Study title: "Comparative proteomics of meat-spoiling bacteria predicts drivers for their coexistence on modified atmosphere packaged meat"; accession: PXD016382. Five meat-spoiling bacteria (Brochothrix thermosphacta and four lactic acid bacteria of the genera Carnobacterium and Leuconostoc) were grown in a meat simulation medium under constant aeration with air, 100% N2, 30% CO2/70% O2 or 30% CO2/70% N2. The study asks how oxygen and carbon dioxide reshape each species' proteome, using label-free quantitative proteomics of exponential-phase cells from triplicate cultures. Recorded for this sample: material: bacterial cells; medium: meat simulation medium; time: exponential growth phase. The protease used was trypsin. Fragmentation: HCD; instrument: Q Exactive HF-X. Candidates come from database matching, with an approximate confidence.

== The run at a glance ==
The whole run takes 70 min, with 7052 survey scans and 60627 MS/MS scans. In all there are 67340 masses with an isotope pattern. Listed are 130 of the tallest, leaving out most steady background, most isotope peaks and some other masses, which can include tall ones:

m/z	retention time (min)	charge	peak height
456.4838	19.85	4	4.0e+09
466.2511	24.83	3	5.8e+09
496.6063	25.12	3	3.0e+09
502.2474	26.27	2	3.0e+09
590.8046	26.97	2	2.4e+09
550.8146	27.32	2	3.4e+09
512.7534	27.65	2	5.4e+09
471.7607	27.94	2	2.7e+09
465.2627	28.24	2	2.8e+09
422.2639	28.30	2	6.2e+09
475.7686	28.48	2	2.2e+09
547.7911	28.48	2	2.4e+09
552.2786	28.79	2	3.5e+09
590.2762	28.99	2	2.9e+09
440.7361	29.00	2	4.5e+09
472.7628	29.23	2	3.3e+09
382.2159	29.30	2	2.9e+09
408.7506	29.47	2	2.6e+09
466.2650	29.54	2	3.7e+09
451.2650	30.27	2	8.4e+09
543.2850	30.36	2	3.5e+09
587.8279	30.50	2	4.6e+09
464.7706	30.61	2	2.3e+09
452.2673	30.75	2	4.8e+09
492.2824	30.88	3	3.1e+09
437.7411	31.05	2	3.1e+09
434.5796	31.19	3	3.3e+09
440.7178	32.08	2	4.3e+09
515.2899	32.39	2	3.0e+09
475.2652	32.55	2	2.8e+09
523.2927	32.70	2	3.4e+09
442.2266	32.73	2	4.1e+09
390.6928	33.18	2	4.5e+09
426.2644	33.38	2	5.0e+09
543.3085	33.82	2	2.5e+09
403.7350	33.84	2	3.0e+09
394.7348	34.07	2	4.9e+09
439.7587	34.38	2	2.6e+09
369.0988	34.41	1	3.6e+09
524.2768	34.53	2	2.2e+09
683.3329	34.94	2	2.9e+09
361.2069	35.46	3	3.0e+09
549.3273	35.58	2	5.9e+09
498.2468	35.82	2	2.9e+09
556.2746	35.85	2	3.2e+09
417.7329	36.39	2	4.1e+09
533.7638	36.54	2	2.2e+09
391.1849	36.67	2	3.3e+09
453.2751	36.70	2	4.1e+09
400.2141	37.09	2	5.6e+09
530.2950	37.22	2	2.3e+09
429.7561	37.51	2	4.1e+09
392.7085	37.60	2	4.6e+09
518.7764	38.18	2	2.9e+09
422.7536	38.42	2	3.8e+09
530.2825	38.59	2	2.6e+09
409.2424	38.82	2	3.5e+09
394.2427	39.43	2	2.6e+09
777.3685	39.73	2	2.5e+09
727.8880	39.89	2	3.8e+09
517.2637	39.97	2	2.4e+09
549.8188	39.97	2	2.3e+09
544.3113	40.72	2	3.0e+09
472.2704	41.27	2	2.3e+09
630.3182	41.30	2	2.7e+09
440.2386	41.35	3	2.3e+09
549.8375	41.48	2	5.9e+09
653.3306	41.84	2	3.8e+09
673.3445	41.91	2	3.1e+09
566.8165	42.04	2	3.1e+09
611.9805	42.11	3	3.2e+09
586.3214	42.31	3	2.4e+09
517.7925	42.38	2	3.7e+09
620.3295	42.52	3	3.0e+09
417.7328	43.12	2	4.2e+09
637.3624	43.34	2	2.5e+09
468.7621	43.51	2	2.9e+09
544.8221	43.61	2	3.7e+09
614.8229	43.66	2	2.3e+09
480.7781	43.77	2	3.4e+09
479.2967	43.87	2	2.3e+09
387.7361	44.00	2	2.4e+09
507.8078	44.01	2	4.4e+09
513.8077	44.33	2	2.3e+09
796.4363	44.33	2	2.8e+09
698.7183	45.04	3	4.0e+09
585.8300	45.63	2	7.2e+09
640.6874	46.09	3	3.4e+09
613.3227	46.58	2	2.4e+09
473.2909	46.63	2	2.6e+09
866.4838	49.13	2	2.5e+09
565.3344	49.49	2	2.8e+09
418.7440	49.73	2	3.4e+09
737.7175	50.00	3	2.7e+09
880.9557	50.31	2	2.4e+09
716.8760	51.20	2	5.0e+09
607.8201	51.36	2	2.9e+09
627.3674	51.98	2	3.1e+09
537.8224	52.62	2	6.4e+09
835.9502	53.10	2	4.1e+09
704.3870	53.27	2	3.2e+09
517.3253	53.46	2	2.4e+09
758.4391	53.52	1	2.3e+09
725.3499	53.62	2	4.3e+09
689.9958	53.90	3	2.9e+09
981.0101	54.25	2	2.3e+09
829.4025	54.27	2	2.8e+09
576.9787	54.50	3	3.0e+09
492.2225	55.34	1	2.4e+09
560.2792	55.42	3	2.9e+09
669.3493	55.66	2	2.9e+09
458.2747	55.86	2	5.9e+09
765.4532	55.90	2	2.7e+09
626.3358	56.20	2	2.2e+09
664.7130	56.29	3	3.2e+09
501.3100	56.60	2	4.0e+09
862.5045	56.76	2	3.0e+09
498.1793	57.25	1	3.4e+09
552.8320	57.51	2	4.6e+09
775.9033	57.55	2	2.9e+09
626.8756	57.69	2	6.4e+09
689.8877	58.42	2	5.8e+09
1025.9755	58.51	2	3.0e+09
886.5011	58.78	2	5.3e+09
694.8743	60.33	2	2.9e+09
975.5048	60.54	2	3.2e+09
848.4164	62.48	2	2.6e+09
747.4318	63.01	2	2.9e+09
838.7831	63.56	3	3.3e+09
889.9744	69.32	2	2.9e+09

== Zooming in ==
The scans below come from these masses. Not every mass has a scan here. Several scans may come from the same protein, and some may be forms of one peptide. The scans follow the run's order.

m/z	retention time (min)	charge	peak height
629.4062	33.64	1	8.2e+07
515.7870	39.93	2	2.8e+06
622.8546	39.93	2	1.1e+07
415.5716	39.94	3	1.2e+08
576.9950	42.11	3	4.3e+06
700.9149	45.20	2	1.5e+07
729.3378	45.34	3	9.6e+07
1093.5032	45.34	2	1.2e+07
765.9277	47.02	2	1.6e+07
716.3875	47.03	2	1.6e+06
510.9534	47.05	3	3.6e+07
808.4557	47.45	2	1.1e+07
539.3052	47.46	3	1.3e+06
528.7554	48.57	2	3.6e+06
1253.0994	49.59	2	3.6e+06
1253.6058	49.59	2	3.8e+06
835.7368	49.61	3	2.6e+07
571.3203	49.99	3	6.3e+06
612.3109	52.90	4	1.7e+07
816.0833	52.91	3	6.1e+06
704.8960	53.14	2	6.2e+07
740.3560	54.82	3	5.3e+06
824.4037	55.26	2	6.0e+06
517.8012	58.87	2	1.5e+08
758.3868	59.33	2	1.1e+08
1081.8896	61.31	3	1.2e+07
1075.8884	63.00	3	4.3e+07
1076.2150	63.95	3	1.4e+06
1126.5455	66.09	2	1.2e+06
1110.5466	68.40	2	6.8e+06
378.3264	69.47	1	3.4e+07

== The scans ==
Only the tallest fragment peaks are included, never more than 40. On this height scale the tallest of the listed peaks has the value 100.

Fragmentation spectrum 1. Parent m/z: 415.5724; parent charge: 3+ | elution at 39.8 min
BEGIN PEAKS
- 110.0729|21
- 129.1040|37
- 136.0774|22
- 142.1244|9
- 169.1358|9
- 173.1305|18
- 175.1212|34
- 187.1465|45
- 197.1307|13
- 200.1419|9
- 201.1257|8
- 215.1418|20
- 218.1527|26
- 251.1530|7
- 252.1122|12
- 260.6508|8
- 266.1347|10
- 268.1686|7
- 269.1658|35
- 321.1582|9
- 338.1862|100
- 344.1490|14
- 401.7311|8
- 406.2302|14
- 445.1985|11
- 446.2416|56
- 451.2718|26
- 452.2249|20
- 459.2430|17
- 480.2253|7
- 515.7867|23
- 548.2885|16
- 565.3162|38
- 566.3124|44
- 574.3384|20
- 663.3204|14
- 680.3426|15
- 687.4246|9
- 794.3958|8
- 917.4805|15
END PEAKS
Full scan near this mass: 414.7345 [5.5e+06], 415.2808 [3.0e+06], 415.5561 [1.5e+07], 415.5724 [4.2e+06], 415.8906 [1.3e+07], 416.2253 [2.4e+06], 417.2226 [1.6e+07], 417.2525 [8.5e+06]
Annotation:
mz,ion
446.2416,y4
187.1465,a2
566.3124,y10^2
175.1212,y1
515.7867,y9^2
574.3384,y5
215.1418,b2
459.2430,y8^2
917.4805,y8
344.1490,int. LDD
197.1307,b2-H2O
445.1985,int. TLDD
687.4246,y6
401.7311,y7^2
ID: ITLDDIKPSSR
Assignment confidence: 0.99
Runners-up: none found
Probable second peptide in the scan: SLHNLDNLYR, charge 3, m/z 415.56; its peaks: b2 201.1257, b3 338.1862, y3 451.2718, b5 565.3162, b6 680.3426

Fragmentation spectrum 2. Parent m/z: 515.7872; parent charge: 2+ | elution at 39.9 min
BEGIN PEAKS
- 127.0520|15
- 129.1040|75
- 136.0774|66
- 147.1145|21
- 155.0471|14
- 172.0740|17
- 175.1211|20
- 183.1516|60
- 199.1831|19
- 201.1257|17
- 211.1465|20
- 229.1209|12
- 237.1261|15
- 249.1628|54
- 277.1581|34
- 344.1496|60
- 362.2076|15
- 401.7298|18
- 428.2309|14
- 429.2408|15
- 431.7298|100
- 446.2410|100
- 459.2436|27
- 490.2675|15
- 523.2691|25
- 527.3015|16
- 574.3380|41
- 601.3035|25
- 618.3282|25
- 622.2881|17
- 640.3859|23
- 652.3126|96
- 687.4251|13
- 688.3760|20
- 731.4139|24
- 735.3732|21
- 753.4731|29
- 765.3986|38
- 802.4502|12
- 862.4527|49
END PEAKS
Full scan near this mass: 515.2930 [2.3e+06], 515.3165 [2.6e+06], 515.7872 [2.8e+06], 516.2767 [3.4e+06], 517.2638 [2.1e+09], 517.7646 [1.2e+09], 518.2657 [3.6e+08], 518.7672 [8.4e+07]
Relative to scan 1, the neutral mass is about 214.14 Da lighter. The two peak together, so the shorter may have broken off the longer in the ion source. Shared peaks include scan 1's y1, y4, y5, y6, y7^2 and y8^2.
Annotation:
mz,ion
446.2410,y4
344.1496,b3
574.3380,y5
459.2436,y8^2
175.1211,y1
401.7298,y7^2
201.1257,a2
428.2309,y4-H2O
687.4251,y6
802.4502,y7
229.1209,b2
ID: LDDIKPSSR
Assignment confidence: 0.99
Runners-up: none found

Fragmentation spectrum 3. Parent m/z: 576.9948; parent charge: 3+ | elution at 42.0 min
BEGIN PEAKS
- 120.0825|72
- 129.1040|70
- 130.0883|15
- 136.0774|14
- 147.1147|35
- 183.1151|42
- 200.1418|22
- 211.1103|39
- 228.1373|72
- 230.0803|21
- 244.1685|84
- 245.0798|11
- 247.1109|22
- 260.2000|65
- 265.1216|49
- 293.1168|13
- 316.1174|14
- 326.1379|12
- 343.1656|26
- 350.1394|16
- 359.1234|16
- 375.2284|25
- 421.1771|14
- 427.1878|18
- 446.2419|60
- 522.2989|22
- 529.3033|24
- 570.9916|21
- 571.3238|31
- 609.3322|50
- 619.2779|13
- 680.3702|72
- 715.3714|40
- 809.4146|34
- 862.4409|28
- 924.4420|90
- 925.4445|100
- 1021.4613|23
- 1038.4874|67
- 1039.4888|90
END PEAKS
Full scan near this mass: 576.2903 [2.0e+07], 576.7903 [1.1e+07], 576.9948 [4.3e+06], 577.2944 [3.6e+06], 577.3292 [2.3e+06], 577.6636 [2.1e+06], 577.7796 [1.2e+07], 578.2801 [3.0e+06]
Annotation:
mz,ion
446.2419,y4
571.3238,precursor-H2O^3 iso1
570.9916,precursor-H2O^3
ID: QLDKITLDDIKPSSR
Assignment confidence: 0.60
Runners-up: other, 0.40

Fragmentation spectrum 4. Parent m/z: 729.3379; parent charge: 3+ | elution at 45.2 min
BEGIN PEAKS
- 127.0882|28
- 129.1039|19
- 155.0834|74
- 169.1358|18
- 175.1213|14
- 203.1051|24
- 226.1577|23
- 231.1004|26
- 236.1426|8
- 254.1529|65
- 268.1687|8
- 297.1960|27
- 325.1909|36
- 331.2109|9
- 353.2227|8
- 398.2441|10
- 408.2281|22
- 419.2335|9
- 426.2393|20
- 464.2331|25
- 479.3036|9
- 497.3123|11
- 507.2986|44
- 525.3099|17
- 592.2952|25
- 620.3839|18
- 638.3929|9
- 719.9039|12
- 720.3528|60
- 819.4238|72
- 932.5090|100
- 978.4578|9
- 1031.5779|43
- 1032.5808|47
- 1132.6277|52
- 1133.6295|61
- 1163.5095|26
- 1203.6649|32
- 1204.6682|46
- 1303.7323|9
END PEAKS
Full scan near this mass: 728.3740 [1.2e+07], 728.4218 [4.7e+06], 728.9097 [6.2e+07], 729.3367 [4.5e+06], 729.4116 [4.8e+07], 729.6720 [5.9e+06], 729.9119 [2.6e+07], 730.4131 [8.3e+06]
Annotation:
mz,ion
231.1004,b2
1163.5095,y10
203.1051,a2
175.1213,y1
978.4578,y17^2
331.2109,y3
ID: TEMDAIYAKPDFNDEDGVR
Assignment confidence: 0.60
Runners-up: other, 0.40
Probable second peptide in the scan: GPVATVLVQQGTMR, charge 2, m/z 728.91; its peaks: b2 155.0834, b3 254.1529, b4 325.1909, b5 426.2393, y4 464.2331, b6 525.3099, y5 592.2952, b7 638.3929, y6 720.3528, y7 819.4238, y8 932.5090, y9 1031.5779, y10 1132.6277, y11 1203.6649

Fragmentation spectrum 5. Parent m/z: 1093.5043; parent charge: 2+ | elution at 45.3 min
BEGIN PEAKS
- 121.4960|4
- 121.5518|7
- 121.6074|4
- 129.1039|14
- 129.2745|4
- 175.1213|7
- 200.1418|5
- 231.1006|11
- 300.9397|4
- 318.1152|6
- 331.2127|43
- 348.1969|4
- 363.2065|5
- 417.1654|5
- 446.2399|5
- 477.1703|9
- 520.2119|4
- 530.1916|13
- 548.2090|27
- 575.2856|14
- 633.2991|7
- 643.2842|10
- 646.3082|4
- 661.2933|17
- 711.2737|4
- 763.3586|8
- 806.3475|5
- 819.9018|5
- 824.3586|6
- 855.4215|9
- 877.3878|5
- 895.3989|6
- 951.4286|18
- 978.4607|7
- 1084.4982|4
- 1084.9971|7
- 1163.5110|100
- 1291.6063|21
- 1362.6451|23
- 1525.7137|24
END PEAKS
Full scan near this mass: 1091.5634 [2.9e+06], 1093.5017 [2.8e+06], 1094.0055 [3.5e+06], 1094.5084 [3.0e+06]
Annotation:
mz,ion
1163.5110,y10
331.2127,y3
548.2090,b5
1525.7137,y13
1362.6451,y12
1291.6063,y11
951.4286,y8
661.2933,b6
575.2856,y5
231.1006,b2
643.2842,b6-H2O
855.4215,y15^2
477.1703,b4
763.3586,y13^2
175.1213,y1
978.4607,y17^2
633.2991,a6
1084.9971,precursor-NH3^2
824.3586,b7
895.3989,b8
318.1152,int. MDA
363.2065,int. YAK
877.3878,b8-H2O
200.1418,int. AK
819.9018,y14^2
446.2399,y4
520.2119,a5
646.3082,y11^2
348.1969,int. AIY
1084.4982,precursor-H2O^2
ID: TEMDAIYAKPDFNDEDGVR
Assignment confidence: 0.99
Runners-up: none found

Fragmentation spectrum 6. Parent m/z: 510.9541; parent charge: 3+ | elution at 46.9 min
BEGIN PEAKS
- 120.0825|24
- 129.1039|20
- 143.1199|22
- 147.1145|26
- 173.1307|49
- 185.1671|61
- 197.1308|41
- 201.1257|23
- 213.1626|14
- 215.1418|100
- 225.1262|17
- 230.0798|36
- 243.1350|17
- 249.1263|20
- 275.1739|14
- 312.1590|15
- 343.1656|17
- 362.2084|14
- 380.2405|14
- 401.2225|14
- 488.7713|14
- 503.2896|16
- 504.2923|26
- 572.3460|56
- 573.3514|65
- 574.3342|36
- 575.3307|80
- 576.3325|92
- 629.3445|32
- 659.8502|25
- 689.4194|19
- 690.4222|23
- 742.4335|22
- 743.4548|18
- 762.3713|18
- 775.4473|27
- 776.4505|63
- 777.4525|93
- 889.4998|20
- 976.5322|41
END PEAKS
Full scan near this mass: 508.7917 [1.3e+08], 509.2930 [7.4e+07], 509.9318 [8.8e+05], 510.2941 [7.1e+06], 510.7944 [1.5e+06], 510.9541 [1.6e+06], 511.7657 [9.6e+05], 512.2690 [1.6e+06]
Annotation:
mz,ion
185.1671,a2
976.5322,y9
629.3445,y6
147.1145,y1
659.8502,y12^2
120.0825,imm F
742.4335,y7
129.1039,y1-H2O
889.4998,y8
343.1656,int. LDN
213.1626,b2
488.7713,y9^2
ID: VLDNISFIGRPGDK
Assignment confidence: 0.90
Runners-up: none found

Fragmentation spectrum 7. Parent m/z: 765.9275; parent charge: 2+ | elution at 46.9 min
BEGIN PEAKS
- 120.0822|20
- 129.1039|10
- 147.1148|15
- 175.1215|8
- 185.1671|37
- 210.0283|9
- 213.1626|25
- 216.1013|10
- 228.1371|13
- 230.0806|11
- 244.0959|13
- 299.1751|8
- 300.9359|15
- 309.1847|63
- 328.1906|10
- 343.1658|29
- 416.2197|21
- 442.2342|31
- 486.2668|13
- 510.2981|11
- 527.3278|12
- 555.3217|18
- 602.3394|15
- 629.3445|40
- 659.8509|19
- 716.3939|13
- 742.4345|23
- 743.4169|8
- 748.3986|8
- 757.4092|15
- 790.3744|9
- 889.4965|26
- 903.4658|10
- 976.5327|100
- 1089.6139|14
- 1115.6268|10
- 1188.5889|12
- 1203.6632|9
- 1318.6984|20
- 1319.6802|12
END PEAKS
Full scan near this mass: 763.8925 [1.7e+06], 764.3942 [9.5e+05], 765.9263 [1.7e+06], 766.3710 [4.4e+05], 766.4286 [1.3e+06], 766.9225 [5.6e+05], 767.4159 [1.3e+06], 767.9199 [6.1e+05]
Same neutral mass as scan 6, at another charge and at about the same time. The peaks in common include scan 6's b2, y1, y6, y7, y8, y9 and y12^2.
Annotation:
mz,ion
976.5327,y9
629.3445,y6
185.1671,a2
442.2342,b4
343.1658,int. LDN
889.4965,y8
213.1626,b2
742.4345,y7
416.2197,y4
120.0822,imm F
1318.6984,y12
659.8509,y12^2
555.3217,b5
602.3394,y11^2
147.1148,y1
757.4092,precursor-NH3^2
1089.6139,y10
228.1371,int. NI
716.3939,y13^2
527.3278,a5
230.0806,int. DN
129.1039,y1-H2O
1115.6268,b10
328.1906,b3
1203.6632,y11
ID: VLDNISFIGRPGDK
Assignment confidence: 0.99
Runners-up: none found

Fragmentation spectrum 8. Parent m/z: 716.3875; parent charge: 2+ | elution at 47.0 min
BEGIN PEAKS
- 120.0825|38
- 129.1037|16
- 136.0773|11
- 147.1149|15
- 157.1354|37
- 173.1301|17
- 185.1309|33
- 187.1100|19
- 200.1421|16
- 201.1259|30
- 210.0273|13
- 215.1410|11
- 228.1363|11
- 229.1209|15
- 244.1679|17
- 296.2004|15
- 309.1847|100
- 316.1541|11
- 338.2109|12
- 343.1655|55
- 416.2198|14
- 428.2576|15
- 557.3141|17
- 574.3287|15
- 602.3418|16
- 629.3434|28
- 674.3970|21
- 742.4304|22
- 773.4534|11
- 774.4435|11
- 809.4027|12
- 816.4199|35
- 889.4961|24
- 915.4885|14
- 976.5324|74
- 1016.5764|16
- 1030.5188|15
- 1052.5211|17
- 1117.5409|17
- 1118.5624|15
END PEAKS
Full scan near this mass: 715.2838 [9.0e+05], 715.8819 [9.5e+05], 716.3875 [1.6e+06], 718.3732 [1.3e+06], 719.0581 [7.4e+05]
Compared with scan 7, the neutral mass is about 99.08 Da lighter. The peaks in common include scan 7's y1, y4, y6, y7, y8 and y9.
Annotation:
mz,ion
976.5324,y9
343.1655,b3
120.0825,imm F
201.1259,a2
629.3434,y6
889.4961,y8
742.4304,y7
557.3141,b10^2
129.1037,y1-H2O
147.1149,y1
229.1209,b2
416.2198,y4
ID: LDNISFIGRPGDK
Assignment confidence: 0.99
Runners-up: none found

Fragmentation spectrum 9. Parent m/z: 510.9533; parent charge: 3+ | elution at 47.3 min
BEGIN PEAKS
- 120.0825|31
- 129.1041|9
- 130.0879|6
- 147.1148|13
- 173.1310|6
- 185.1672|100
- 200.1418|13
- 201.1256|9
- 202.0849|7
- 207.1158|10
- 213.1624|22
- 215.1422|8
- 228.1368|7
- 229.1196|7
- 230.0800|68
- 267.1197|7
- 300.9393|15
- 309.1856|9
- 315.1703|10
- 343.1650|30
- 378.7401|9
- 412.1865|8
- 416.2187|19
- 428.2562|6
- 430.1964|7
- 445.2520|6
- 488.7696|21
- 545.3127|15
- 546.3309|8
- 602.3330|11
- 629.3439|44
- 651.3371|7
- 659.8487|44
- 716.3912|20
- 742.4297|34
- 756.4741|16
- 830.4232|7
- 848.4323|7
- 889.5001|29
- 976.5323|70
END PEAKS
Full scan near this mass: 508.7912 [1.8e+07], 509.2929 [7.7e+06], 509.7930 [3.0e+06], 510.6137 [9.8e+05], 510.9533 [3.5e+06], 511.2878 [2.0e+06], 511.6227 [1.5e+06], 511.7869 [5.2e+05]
Same neutral mass as scan 7, at another charge and at about the same time. Shared peaks include that scan's y4, y6, y7, y8, y9, y11^2, y12^2 and y13^2.
Annotation:
mz,ion
185.1672,a2
976.5323,y9
230.0800,int. DN
629.3439,y6
659.8487,y12^2
742.4297,y7
120.0825,imm F
343.1650,int. LDN
889.5001,y8
213.1624,b2
488.7696,y9^2
716.3912,y13^2
416.2187,y4
545.3127,y10^2
147.1148,y1
200.1418,int. NI-CO
602.3330,y11^2
315.1703,int. NIS
201.1256,int. IS
129.1041,y1-H2O
229.1196,int. LD
430.1964,int. DNIS
202.0849,int. DN-CO
651.3371,y12-NH3^2
228.1368,int. NI
130.0879,y1-NH3
445.2520,y8^2
173.1310,int. IS-CO
ID: VLDNISFIGRPGDK
Assignment confidence: 0.99
Runners-up: none found

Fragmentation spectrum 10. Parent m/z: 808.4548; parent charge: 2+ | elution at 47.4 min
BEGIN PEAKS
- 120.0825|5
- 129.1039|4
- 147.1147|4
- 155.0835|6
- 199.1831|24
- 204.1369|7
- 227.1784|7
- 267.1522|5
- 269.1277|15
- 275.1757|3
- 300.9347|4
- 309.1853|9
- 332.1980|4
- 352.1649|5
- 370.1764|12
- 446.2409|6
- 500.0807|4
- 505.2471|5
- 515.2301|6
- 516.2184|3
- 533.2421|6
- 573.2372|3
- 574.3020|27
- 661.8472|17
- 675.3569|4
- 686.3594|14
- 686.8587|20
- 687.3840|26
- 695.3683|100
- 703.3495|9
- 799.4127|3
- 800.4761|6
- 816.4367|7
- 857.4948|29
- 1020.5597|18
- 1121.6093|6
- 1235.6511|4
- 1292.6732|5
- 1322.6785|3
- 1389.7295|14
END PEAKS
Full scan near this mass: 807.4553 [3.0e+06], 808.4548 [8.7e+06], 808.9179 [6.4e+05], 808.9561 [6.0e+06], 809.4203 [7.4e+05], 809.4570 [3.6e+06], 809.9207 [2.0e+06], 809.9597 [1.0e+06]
Annotation:
mz,ion
695.3683,y15^2
857.4948,y10
574.3020,y7
687.3840,y8
199.1831,a2
686.8587,y15-NH3^2
1020.5597,y11
269.1277,int. PGN
686.3594,y15-H2O^2
1389.7295,y15
370.1764,int. PGNT
204.1369,y2
816.4367,b8
227.1784,b2
1121.6093,y12
155.0835,int. PG
533.2421,int. PGNTY
800.4761,y9
446.2409,y5
1292.6732,y14
332.1980,y4
129.1039,y1-H2O
147.1147,y1
1235.6511,y13
799.4127,b8-NH3
275.1757,y3
ID: LIPGNTYGIIGANGAGK
Assignment confidence: 0.99
Runners-up: none found

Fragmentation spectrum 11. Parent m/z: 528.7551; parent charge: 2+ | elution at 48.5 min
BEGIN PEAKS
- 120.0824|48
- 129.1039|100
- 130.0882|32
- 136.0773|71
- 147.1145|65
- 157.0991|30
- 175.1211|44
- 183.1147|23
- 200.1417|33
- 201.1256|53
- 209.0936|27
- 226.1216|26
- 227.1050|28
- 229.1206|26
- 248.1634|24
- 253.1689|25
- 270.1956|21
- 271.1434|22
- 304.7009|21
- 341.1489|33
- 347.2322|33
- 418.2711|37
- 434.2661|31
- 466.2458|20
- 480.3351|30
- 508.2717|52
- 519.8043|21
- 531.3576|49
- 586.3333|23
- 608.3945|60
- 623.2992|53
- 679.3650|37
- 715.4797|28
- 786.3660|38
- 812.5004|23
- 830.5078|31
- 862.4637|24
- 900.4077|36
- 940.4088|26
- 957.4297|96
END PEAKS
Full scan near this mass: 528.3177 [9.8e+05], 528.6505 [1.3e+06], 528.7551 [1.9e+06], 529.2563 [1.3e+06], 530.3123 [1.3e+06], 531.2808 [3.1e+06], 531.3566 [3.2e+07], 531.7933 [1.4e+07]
Annotation:
mz,ion
129.1039,a2
957.4297,y7
136.0773,imm Y
623.2992,y4
508.2717,y3
120.0824,imm F
175.1211,y1
786.3660,y5
900.4077,y6
157.0991,b2
940.4088,y7-NH3
271.1434,b3
ID: VGNYDFWR
Assignment confidence: 0.99
Runners-up: none found

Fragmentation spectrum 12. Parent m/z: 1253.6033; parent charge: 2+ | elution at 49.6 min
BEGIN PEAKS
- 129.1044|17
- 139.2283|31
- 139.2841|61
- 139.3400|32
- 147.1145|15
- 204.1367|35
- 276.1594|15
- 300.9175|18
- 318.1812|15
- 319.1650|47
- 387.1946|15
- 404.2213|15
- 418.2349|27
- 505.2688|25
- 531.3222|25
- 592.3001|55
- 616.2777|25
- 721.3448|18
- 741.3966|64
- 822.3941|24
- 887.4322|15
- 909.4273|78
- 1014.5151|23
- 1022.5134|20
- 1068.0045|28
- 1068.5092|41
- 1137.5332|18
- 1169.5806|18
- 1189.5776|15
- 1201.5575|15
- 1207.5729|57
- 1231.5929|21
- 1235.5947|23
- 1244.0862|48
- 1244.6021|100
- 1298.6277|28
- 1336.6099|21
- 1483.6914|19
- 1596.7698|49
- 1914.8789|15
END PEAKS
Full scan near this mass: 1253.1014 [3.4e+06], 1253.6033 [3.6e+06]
Annotation:
mz,ion
909.4273,y8
741.3966,b7
1207.5729,b11
592.3001,y5
1596.7698,b14
1244.0862,precursor-H2O^2
1068.5092,y18^2 iso1
1298.6277,y11
1068.0045,y18^2
505.2688,y4
822.3941,y7
1336.6099,b12
1022.5134,y9
1483.6914,b13
721.3448,y6
1169.5806,y10
129.1044,a2
404.2213,y3
276.1594,y2
147.1145,y1
387.1946,y3-NH3
ID: GVVDRVDTSYDEFISTESTQEK isolated at M+1
Assignment confidence: 0.99
Runners-up: none found

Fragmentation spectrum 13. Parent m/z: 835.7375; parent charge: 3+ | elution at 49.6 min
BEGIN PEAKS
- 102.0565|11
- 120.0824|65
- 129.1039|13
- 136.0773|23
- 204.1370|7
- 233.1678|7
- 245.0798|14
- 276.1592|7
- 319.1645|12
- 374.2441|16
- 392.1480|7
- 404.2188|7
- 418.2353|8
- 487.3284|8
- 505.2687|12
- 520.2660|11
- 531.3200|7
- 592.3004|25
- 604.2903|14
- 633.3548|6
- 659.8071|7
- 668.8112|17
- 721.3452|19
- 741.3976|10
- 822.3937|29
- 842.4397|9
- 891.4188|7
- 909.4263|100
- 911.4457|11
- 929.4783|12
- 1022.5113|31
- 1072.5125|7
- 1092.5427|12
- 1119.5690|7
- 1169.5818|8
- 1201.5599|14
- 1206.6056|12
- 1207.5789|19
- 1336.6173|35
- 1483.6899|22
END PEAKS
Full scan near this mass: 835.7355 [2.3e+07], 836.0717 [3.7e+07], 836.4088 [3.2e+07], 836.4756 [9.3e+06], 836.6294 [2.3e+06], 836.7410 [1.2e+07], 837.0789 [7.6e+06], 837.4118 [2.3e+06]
Annotation:
mz,ion
909.4263,y8
120.0824,imm F
1336.6173,b12
1022.5113,y9
822.3937,y7
592.3004,y5
136.0773,imm Y
1483.6899,b13
1207.5789,b11
721.3452,y6
668.8112,b12^2
604.2903,b11^2
245.0798,int. DE
129.1039,a2
929.4783,b9
505.2687,y4
1092.5427,b10
102.0565,imm E
741.3976,b7
842.4397,b8
1169.5818,y10
659.8071,b12-H2O^2
891.4188,y8-H2O
404.2188,y3
392.1480,int. DEF
276.1592,y2
ID: GVVDRVDTSYDEFISTESTQEK
Assignment confidence: 0.99
Runners-up: none found

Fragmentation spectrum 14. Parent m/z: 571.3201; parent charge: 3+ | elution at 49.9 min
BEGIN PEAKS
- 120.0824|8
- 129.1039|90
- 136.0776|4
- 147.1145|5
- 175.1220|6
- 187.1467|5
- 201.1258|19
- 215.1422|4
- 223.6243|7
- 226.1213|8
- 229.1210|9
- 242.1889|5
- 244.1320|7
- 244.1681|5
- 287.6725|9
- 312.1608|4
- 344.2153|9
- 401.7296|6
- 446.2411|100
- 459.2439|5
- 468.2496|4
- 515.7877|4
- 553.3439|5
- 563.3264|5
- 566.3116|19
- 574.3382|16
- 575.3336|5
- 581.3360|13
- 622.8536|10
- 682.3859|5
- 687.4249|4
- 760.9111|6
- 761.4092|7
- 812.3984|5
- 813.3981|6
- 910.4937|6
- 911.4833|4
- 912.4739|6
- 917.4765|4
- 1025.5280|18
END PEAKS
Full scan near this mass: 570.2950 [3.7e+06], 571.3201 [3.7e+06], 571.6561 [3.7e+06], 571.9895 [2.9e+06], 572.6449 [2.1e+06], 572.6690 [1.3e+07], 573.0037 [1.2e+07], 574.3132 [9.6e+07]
Relative to scan 1, this peptide measures about 467.24 Da heavier. Recurring here: that scan's y4, y5, y6, y7^2, y8, y8^2, y9^2 and y10^2. Moved by the same mass: that scan's b2 to 682.3859 (b6 here).
Annotation:
mz,ion
446.2411,y4
566.3116,y10^2
201.1258,int. LD-CO
1025.5280,b9
574.3382,y5
581.3360,b5
622.8536,y11^2
344.2153,y6^2
287.6725,y5^2
229.1210,int. LD
244.1320,int. DK
223.6243,y4^2
761.4092,b14-NH3^2 iso1
401.7296,y7^2
910.4937,b8
760.9111,b14-NH3^2
175.1220,y1
682.3859,b6
187.1467,int. IT-CO
242.1889,int. KI
553.3439,a5
459.2439,y8^2
563.3264,b5-H2O
687.4249,y6
468.2496,b4
215.1422,int. IT
515.7877,y9^2
312.1608,a3
917.4765,y8
ID: [Gln->pyro-Glu]-QLDKITLDDIKPSSR
Assignment confidence: 0.99
Runners-up: none found

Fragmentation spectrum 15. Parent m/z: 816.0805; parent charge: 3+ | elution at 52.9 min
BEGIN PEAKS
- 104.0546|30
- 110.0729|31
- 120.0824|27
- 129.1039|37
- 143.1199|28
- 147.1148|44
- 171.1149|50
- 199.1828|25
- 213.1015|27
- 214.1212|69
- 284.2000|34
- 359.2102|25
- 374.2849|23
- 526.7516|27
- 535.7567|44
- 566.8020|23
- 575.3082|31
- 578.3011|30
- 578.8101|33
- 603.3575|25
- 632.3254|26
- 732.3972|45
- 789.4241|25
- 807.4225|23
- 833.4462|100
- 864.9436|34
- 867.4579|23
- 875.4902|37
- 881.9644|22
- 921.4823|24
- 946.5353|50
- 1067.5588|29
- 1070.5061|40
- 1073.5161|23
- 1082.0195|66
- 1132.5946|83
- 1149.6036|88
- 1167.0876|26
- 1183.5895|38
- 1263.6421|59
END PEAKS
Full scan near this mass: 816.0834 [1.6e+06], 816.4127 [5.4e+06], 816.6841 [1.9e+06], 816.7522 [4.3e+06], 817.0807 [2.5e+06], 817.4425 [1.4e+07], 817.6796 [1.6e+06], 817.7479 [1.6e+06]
Annotation:
mz,ion
833.4462,y7
1132.5946,y10
1082.0195,y19^2
1263.6421,y11
171.1149,b2
946.5353,y8
732.3972,y6
147.1148,y1
535.7567,b10^2
1070.5061,b10
1183.5895,b11
129.1039,y1-H2O
864.9436,y15^2
284.2000,b3
110.0729,imm H
104.0546,imm M
143.1199,a2
526.7516,b10-H2O^2
632.3254,y11^2
603.3575,y5
566.8020,y10^2
1073.5161,y19-NH3^2
374.2849,y3
ID: LGISDTMHNTLMGELTENDKVK
Assignment confidence: 0.99
Runners-up: none found

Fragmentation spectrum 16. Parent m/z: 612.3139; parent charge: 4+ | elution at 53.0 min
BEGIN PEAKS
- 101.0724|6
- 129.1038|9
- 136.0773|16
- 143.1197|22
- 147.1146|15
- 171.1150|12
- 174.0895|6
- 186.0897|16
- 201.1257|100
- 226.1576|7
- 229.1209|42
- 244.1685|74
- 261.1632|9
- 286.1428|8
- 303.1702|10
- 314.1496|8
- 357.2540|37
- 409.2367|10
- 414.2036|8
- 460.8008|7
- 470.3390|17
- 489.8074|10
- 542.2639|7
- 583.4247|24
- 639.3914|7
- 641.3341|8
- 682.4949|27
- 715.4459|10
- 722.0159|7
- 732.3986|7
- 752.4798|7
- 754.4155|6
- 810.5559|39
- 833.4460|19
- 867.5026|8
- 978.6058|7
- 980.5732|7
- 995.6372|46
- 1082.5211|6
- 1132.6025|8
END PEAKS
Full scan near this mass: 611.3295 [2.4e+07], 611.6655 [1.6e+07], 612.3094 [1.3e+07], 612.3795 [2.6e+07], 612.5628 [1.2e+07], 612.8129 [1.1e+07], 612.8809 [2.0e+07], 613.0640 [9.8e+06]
Same neutral mass as scan 15, in a different charge state and at about the same time. Shared peaks include that scan's b2, y1, y6, y7 and y10.
Annotation:
mz,ion
357.2540,y3-NH3
143.1197,a2
833.4460,y7
147.1146,y1
171.1150,b2
129.1038,y1-H2O
1132.6025,y10
732.3986,y6
ID: LGISDTMHNTLMGELTENDKVK
Assignment confidence: 0.60
Runners-up: other, 0.40

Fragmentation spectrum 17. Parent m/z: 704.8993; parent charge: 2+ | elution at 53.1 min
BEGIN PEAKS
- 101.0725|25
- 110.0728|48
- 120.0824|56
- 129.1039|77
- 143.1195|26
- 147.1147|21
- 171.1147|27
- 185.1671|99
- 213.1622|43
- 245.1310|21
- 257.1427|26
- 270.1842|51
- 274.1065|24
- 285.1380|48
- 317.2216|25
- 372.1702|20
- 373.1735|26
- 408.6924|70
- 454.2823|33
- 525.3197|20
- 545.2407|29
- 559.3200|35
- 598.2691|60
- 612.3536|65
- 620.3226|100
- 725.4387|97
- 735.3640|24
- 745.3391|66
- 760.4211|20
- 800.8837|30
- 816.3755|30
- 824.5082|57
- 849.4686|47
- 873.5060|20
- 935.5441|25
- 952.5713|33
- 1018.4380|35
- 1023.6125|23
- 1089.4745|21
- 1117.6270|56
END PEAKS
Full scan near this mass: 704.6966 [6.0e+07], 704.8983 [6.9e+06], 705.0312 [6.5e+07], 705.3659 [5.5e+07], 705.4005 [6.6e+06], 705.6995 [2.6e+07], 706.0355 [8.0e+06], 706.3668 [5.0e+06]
Annotation:
mz,ion
120.0824,imm F
1117.6270,y9
559.3200,y9^2
873.5060,y7
760.4211,y6
ID: KYPFINFPLNR
Assignment confidence: 0.90
Runners-up: none found

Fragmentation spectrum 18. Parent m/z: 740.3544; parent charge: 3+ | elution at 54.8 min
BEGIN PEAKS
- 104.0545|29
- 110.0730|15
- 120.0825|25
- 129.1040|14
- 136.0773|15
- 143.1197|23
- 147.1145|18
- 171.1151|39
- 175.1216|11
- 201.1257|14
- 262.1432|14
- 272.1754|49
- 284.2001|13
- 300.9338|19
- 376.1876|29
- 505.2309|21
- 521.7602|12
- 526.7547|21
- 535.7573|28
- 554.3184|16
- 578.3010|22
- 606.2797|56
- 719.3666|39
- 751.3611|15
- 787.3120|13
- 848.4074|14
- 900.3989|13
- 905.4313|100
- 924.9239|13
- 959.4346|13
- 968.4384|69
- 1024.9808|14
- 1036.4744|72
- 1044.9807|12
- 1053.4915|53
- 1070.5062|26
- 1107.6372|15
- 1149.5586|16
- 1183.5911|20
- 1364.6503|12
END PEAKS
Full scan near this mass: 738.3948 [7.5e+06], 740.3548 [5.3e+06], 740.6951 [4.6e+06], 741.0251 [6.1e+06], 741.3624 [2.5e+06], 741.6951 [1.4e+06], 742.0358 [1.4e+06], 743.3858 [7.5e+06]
Compared with scan 15, this peptide measures about 227.18 Da lighter. The peaks in common include that scan's b2, b3, b10, b10^2, b11 and y1. Shifted by that mass: scan 15's y5 to 376.1876 (y3 here), y6 to 505.2309 (y4 here), y7 to 606.2797 (y5 here), y8 to 719.3666 (y6 here), y10 to 905.4313 (y8 here).
Annotation:
mz,ion
905.4313,y8
1036.4744,y9
968.4384,y17^2
606.2797,y5
1053.4915,y19^2
719.3666,y6
171.1151,b2
104.0545,imm M
376.1876,y3
535.7573,b10^2
1070.5062,b10
143.1197,a2
526.7547,b10-H2O^2
505.2309,y4
1183.5911,b11
147.1145,y1
1149.5586,y10
751.3611,y13^2
110.0730,imm H
848.4074,y7
129.1040,y1-H2O
201.1257,int. IS
1024.9808,y18^2
262.1432,y2
284.2001,b3
959.4346,y17-H2O^2
924.9239,y16^2
1044.9807,y19-NH3^2
1364.6503,y12
ID: LGISDTMHNTLMGELTENDK
Assignment confidence: 0.90
Runners-up: none found

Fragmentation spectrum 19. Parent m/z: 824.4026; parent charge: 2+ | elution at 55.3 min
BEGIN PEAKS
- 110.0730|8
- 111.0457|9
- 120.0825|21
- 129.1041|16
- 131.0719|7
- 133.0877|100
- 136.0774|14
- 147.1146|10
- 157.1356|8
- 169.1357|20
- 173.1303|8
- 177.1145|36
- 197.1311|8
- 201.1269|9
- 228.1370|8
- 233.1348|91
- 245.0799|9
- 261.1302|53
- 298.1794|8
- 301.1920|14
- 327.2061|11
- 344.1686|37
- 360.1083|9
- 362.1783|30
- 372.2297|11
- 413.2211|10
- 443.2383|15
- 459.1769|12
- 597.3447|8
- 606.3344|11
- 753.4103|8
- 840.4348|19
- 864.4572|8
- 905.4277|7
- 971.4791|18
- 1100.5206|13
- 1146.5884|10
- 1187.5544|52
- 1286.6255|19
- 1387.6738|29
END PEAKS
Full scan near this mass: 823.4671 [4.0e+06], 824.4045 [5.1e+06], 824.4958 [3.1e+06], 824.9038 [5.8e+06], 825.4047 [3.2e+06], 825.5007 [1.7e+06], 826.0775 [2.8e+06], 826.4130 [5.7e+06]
Annotation:
mz,ion
233.1348,a2
261.1302,b2
1187.5544,y11
344.1686,b3-H2O
362.1783,b3
1387.6738,y13
120.0825,imm F
840.4348,y8
1286.6255,y12
971.4791,y9
129.1041,y1-H2O
443.2383,b4-H2O
301.1920,y3
1100.5206,y10
372.2297,y4
606.3344,y6
147.1146,y1
201.1269,int. TV
298.1794,b3-CH4SO
173.1303,int. TV-CO
197.1311,b2-CH4SO
ID: M[Oxidation]ITVSEMSFSFAGPK
Assignment confidence: 0.99
Runners-up: none found

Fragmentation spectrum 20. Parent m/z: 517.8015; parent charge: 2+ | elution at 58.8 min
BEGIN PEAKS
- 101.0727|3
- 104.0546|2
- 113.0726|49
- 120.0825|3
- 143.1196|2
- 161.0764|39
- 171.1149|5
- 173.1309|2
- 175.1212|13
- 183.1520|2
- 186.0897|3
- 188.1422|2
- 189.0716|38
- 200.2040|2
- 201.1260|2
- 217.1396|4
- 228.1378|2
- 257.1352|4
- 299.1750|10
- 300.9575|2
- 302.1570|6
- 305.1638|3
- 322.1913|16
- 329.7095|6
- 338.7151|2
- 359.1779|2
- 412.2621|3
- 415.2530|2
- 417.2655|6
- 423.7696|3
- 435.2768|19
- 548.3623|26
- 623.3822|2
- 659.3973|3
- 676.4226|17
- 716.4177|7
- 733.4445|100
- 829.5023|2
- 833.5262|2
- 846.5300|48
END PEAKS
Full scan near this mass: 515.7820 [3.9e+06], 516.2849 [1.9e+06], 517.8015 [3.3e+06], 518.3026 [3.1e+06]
Annotation:
mz,ion
733.4445,y6
846.5300,y7
161.0764,a2
189.0716,b2
548.3623,y4
435.2768,y3
676.4226,y5
322.1913,y2
175.1212,y1
299.1750,int. LGQ
716.4177,y6-NH3
302.1570,b3
417.2655,y3-H2O
171.1149,int. LG
101.0727,imm Q
659.3973,y5-NH3
186.0897,int. GQ
412.2621,int. LGQL
305.1638,y2-NH3
120.0825,imm F
423.7696,y7^2
104.0546,imm M
415.2530,y7-NH3^2
143.1196,int. LG-CO
359.1779,b4
829.5023,y7-NH3
338.7151,y5^2
ID: GMLGQLLFR
Assignment confidence: 0.99
Runners-up: none found

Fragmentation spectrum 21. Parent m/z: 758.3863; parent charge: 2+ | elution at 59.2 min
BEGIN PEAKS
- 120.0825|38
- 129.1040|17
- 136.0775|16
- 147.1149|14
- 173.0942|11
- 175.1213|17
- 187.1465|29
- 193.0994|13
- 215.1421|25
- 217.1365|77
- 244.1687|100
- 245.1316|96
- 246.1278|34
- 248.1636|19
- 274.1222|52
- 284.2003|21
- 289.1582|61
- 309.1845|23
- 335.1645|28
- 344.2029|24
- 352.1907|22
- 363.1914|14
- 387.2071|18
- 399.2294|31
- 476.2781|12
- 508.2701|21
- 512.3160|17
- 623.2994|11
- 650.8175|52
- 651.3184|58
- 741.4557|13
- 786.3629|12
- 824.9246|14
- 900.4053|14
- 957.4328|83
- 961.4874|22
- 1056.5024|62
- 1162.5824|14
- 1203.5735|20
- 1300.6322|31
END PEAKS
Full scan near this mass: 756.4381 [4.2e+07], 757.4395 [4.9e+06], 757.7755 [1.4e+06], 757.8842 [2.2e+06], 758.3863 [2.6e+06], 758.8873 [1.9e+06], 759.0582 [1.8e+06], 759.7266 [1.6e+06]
Annotation:
mz,ion
957.4328,y7
1056.5024,y8
651.3184,y10^2 iso1
650.8175,y10^2
120.0825,imm F
1300.6322,y10
187.1465,a2
215.1421,b2
344.2029,int. PFV
284.2003,a3
508.2701,y3
1203.5735,y9
175.1213,y1
136.0775,imm Y
900.4053,y6
786.3629,y5
623.2994,y4
ID: ITPFVGNYDFWR isolated at M+1
Assignment confidence: 0.99
Runners-up: none found

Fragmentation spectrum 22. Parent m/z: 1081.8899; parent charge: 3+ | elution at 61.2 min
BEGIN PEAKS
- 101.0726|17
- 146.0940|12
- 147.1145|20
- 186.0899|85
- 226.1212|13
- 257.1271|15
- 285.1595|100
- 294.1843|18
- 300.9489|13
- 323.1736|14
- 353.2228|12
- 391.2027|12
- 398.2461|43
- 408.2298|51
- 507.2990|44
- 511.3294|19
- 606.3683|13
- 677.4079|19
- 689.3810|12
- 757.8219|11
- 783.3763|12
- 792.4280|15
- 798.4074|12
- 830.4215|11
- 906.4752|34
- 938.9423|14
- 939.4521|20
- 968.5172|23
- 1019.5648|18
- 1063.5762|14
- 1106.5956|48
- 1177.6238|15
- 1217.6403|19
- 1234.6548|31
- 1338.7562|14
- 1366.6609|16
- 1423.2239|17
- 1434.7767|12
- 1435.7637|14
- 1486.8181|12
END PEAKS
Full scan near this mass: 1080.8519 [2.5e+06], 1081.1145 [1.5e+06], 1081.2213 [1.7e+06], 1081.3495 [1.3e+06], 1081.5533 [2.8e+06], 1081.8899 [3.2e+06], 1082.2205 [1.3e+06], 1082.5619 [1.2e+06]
Annotation:
mz,ion
285.1595,b3
186.0899,b2
408.2298,y3
1106.5956,y10
507.2990,y4
398.2461,b4
906.4752,y8
1234.6548,y11
147.1145,y1
939.4521,b17-NH3^2
1217.6403,y11-NH3
677.4079,y6
511.3294,b5
1019.5648,y9
294.1843,y2
101.0726,imm Q
1177.6238,y21^2
792.4280,y7
606.3683,y5
1434.7767,y13
783.3763,b14^2
391.2027,y3-NH3
ID: ANVLLM[Oxidation]DDPTNHLDLESIQSLNDAVVNFK isolated at M+2
Assignment confidence: 0.98
Runners-up: none found

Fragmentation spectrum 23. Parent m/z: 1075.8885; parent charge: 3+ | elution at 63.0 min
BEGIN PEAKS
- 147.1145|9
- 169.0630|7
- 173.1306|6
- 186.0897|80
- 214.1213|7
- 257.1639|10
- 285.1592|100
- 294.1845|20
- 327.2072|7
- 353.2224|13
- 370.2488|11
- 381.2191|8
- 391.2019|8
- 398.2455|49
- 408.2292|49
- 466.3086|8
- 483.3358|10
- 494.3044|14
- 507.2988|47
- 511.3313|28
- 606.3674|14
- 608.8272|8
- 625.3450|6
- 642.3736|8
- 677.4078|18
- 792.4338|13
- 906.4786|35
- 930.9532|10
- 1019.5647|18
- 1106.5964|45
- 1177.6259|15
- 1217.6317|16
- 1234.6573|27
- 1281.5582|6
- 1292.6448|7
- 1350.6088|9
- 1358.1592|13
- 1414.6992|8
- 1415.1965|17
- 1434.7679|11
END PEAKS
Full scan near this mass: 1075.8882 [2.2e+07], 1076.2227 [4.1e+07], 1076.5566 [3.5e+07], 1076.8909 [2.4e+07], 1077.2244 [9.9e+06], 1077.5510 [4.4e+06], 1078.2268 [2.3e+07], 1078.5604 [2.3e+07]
Annotation:
mz,ion
285.1592,b3
186.0897,b2
398.2455,b4
408.2292,y3
507.2988,y4
1106.5964,y10
906.4786,y8
511.3313,b5
1234.6573,y11
294.1845,y2
1019.5647,y9
677.4078,y6
1415.1965,y25^2 iso1
1217.6317,y11-NH3
1177.6259,y21^2
494.3044,b5-NH3
606.3674,y5
792.4338,y7
1358.1592,y24^2
370.2488,a4
1434.7679,y13
930.9532,b17-H2O^2
483.3358,a5
257.1639,a3
147.1145,y1
391.2019,y3-NH3
642.3736,b6
1414.6992,y25^2
381.2191,b4-NH3
608.8272,y11-H2O^2
169.0630,b2-NH3
1292.6448,y23^2
214.1213,int. NV
327.2072,int. NVL
625.3450,b6-NH3
ID: ANVLLMDDPTNHLDLESIQSLNDAVVNFK
Assignment confidence: 0.99
Runners-up: none found

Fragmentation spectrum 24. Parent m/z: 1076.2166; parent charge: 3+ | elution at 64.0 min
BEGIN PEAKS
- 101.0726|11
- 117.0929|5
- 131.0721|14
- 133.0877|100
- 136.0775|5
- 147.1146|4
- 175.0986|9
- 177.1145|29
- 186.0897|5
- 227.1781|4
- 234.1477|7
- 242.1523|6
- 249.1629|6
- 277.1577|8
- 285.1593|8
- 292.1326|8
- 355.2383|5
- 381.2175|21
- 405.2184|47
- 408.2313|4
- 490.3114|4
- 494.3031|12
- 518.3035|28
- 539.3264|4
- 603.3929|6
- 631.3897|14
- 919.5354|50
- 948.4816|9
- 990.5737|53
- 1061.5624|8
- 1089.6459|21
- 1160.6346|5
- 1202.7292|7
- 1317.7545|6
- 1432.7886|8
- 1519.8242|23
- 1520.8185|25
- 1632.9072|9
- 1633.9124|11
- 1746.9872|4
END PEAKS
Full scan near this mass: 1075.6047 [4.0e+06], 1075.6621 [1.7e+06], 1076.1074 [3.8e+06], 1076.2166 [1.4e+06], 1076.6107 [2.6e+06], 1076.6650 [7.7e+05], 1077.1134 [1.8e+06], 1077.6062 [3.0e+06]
Annotation: no assignments
ID: no confident match

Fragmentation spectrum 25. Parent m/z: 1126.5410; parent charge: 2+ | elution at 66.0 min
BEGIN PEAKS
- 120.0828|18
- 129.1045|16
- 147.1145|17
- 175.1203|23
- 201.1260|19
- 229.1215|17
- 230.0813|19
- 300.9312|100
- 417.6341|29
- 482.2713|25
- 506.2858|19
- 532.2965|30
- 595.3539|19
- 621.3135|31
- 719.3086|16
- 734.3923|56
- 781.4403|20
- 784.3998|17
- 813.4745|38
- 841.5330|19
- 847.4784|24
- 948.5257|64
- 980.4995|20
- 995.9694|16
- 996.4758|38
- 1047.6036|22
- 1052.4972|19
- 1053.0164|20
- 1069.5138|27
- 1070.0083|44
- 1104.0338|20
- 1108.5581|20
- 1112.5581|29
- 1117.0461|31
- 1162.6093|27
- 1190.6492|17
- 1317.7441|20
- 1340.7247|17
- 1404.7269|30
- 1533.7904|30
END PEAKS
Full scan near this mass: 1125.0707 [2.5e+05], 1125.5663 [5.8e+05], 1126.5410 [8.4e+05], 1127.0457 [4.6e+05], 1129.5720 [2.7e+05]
Annotation:
mz,ion
948.5257,y7
734.3923,y5
621.3135,y4
1404.7269,y11
847.4784,y6
175.1203,y1
1047.6036,y8
201.1260,a2
120.0828,imm F
229.1215,b2
719.3086,b6
ID: DLNDNFENQDVTILDW[Dioxidation]LR
Assignment confidence: 0.85
Runners-up: other, 0.15

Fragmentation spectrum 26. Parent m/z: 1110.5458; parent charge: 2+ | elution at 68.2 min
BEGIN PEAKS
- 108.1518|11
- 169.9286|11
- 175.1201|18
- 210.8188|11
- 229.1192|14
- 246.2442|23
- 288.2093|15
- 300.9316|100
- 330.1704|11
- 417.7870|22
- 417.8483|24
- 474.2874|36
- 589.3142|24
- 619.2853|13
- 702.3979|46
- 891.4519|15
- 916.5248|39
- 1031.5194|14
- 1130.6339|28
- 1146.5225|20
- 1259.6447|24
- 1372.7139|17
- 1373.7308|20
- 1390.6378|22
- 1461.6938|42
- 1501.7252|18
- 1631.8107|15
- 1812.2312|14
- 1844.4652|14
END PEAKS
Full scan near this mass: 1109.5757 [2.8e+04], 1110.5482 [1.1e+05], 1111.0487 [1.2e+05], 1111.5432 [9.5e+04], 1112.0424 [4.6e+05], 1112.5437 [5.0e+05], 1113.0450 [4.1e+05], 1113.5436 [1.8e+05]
Against scan 25, the neutral mass is about 31.99 Da lighter. Shared peaks include that scan's b2 and y1. Moved by the same mass: scan 25's y4 to 589.3142, y5 to 702.3979, y7 to 916.5248, y11 to 1372.7139.
Annotation:
mz,ion
702.3979,y5
916.5248,y7
474.2874,y3
1130.6339,y9
589.3142,y4
175.1201,y1
1372.7139,y11
288.2093,y2
1631.8107,y13-NH3
229.1192,b2
ID: DLNDNFENQDVTILDWLR
Assignment confidence: 0.90
Runners-up: none found

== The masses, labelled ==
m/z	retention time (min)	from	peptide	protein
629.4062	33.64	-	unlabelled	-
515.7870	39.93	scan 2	LDDIKPSSR	ATP-binding cassette domain-containing protein (A0AB35G047)
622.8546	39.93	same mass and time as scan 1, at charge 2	ITLDDIKPSSR	ATP-binding cassette domain-containing protein (A0AB35G047)
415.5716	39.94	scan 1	ITLDDIKPSSR	ATP-binding cassette domain-containing protein (A0AB35G047)
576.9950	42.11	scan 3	QLDKITLDDIKPSSR (uncertain)	ATP-binding cassette domain-containing protein (A0AB35G047), if the peptide is right
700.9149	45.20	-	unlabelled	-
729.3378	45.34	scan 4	TEMDAIYAKPDFNDEDGVR (uncertain)	ATP-binding cassette domain-containing protein (A0AB35G047), if the peptide is right
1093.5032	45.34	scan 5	TEMDAIYAKPDFNDEDGVR	ATP-binding cassette domain-containing protein (A0AB35G047)
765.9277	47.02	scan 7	VLDNISFIGRPGDK	ATP-binding cassette domain-containing protein (A0AB35G047)
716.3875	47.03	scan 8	LDNISFIGRPGDK	ATP-binding cassette domain-containing protein (A0AB35G047)
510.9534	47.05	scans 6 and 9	VLDNISFIGRPGDK	ATP-binding cassette domain-containing protein (A0AB35G047)
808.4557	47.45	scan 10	LIPGNTYGIIGANGAGK	ATP-binding cassette domain-containing protein (A0AB35G047)
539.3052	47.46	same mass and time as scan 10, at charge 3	LIPGNTYGIIGANGAGK	ATP-binding cassette domain-containing protein (A0AB35G047)
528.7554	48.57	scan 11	VGNYDFWR	ATP-binding cassette domain-containing protein (A0AB35G047)
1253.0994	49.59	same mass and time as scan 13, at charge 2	GVVDRVDTSYDEFISTESTQEK	ATP-binding cassette domain-containing protein (A0AB35G047)
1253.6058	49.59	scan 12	GVVDRVDTSYDEFISTESTQEK isolated at M+1	ATP-binding cassette domain-containing protein (A0AB35G047)
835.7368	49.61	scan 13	GVVDRVDTSYDEFISTESTQEK	ATP-binding cassette domain-containing protein (A0AB35G047)
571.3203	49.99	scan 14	[Gln->pyro-Glu]-QLDKITLDDIKPSSR	ATP-binding cassette domain-containing protein (A0AB35G047)
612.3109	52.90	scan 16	LGISDTMHNTLMGELTENDKVK (uncertain)	ATP-binding cassette domain-containing protein (A0AB35G047), if the peptide is right
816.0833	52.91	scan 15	LGISDTMHNTLMGELTENDKVK	ATP-binding cassette domain-containing protein (A0AB35G047)
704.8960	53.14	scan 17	KYPFINFPLNR	ATP-binding cassette domain-containing protein (A0AB35G047)
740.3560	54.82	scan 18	LGISDTMHNTLMGELTENDK	ATP-binding cassette domain-containing protein (A0AB35G047)
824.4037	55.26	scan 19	M[Oxidation]ITVSEMSFSFAGPK	ATP-binding cassette domain-containing protein (A0AB35G047)
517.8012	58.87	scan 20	GMLGQLLFR	ATP-binding cassette domain-containing protein (A0AB35G047)
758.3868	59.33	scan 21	ITPFVGNYDFWR isolated at M+1	ATP-binding cassette domain-containing protein (A0AB35G047)
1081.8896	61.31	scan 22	ANVLLM[Oxidation]DDPTNHLDLESIQSLNDAVVNFK isolated at M+2	ATP-binding cassette domain-containing protein (A0AB35G047)
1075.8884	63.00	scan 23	ANVLLMDDPTNHLDLESIQSLNDAVVNFK	ATP-binding cassette domain-containing protein (A0AB35G047)
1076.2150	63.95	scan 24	unlabelled	-
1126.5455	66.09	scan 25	DLNDNFENQDVTILDW[Dioxidation]LR	ATP-binding cassette domain-containing protein (A0AB35G047)
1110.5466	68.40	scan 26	DLNDNFENQDVTILDWLR	ATP-binding cassette domain-containing protein (A0AB35G047)
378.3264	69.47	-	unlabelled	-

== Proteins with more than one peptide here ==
- Scans 1, 2, 5, 6, 7, 8, 9, 10, 11, 12, 13, 14, 15, 17, 18, 19, 20, 21, 22, 23, 25 and 26: 17 peptides of ATP-binding cassette domain-containing protein (KII88_06350, A0AB35G047). These scans cover residues 1-15, 24-40, 97-115, 142-163, 230-241, 288-313, 334-347, 390-407, 422-430, 459-487 and 514-535 of its 540 residues. Scans 3, 4 and 16 may belong here too.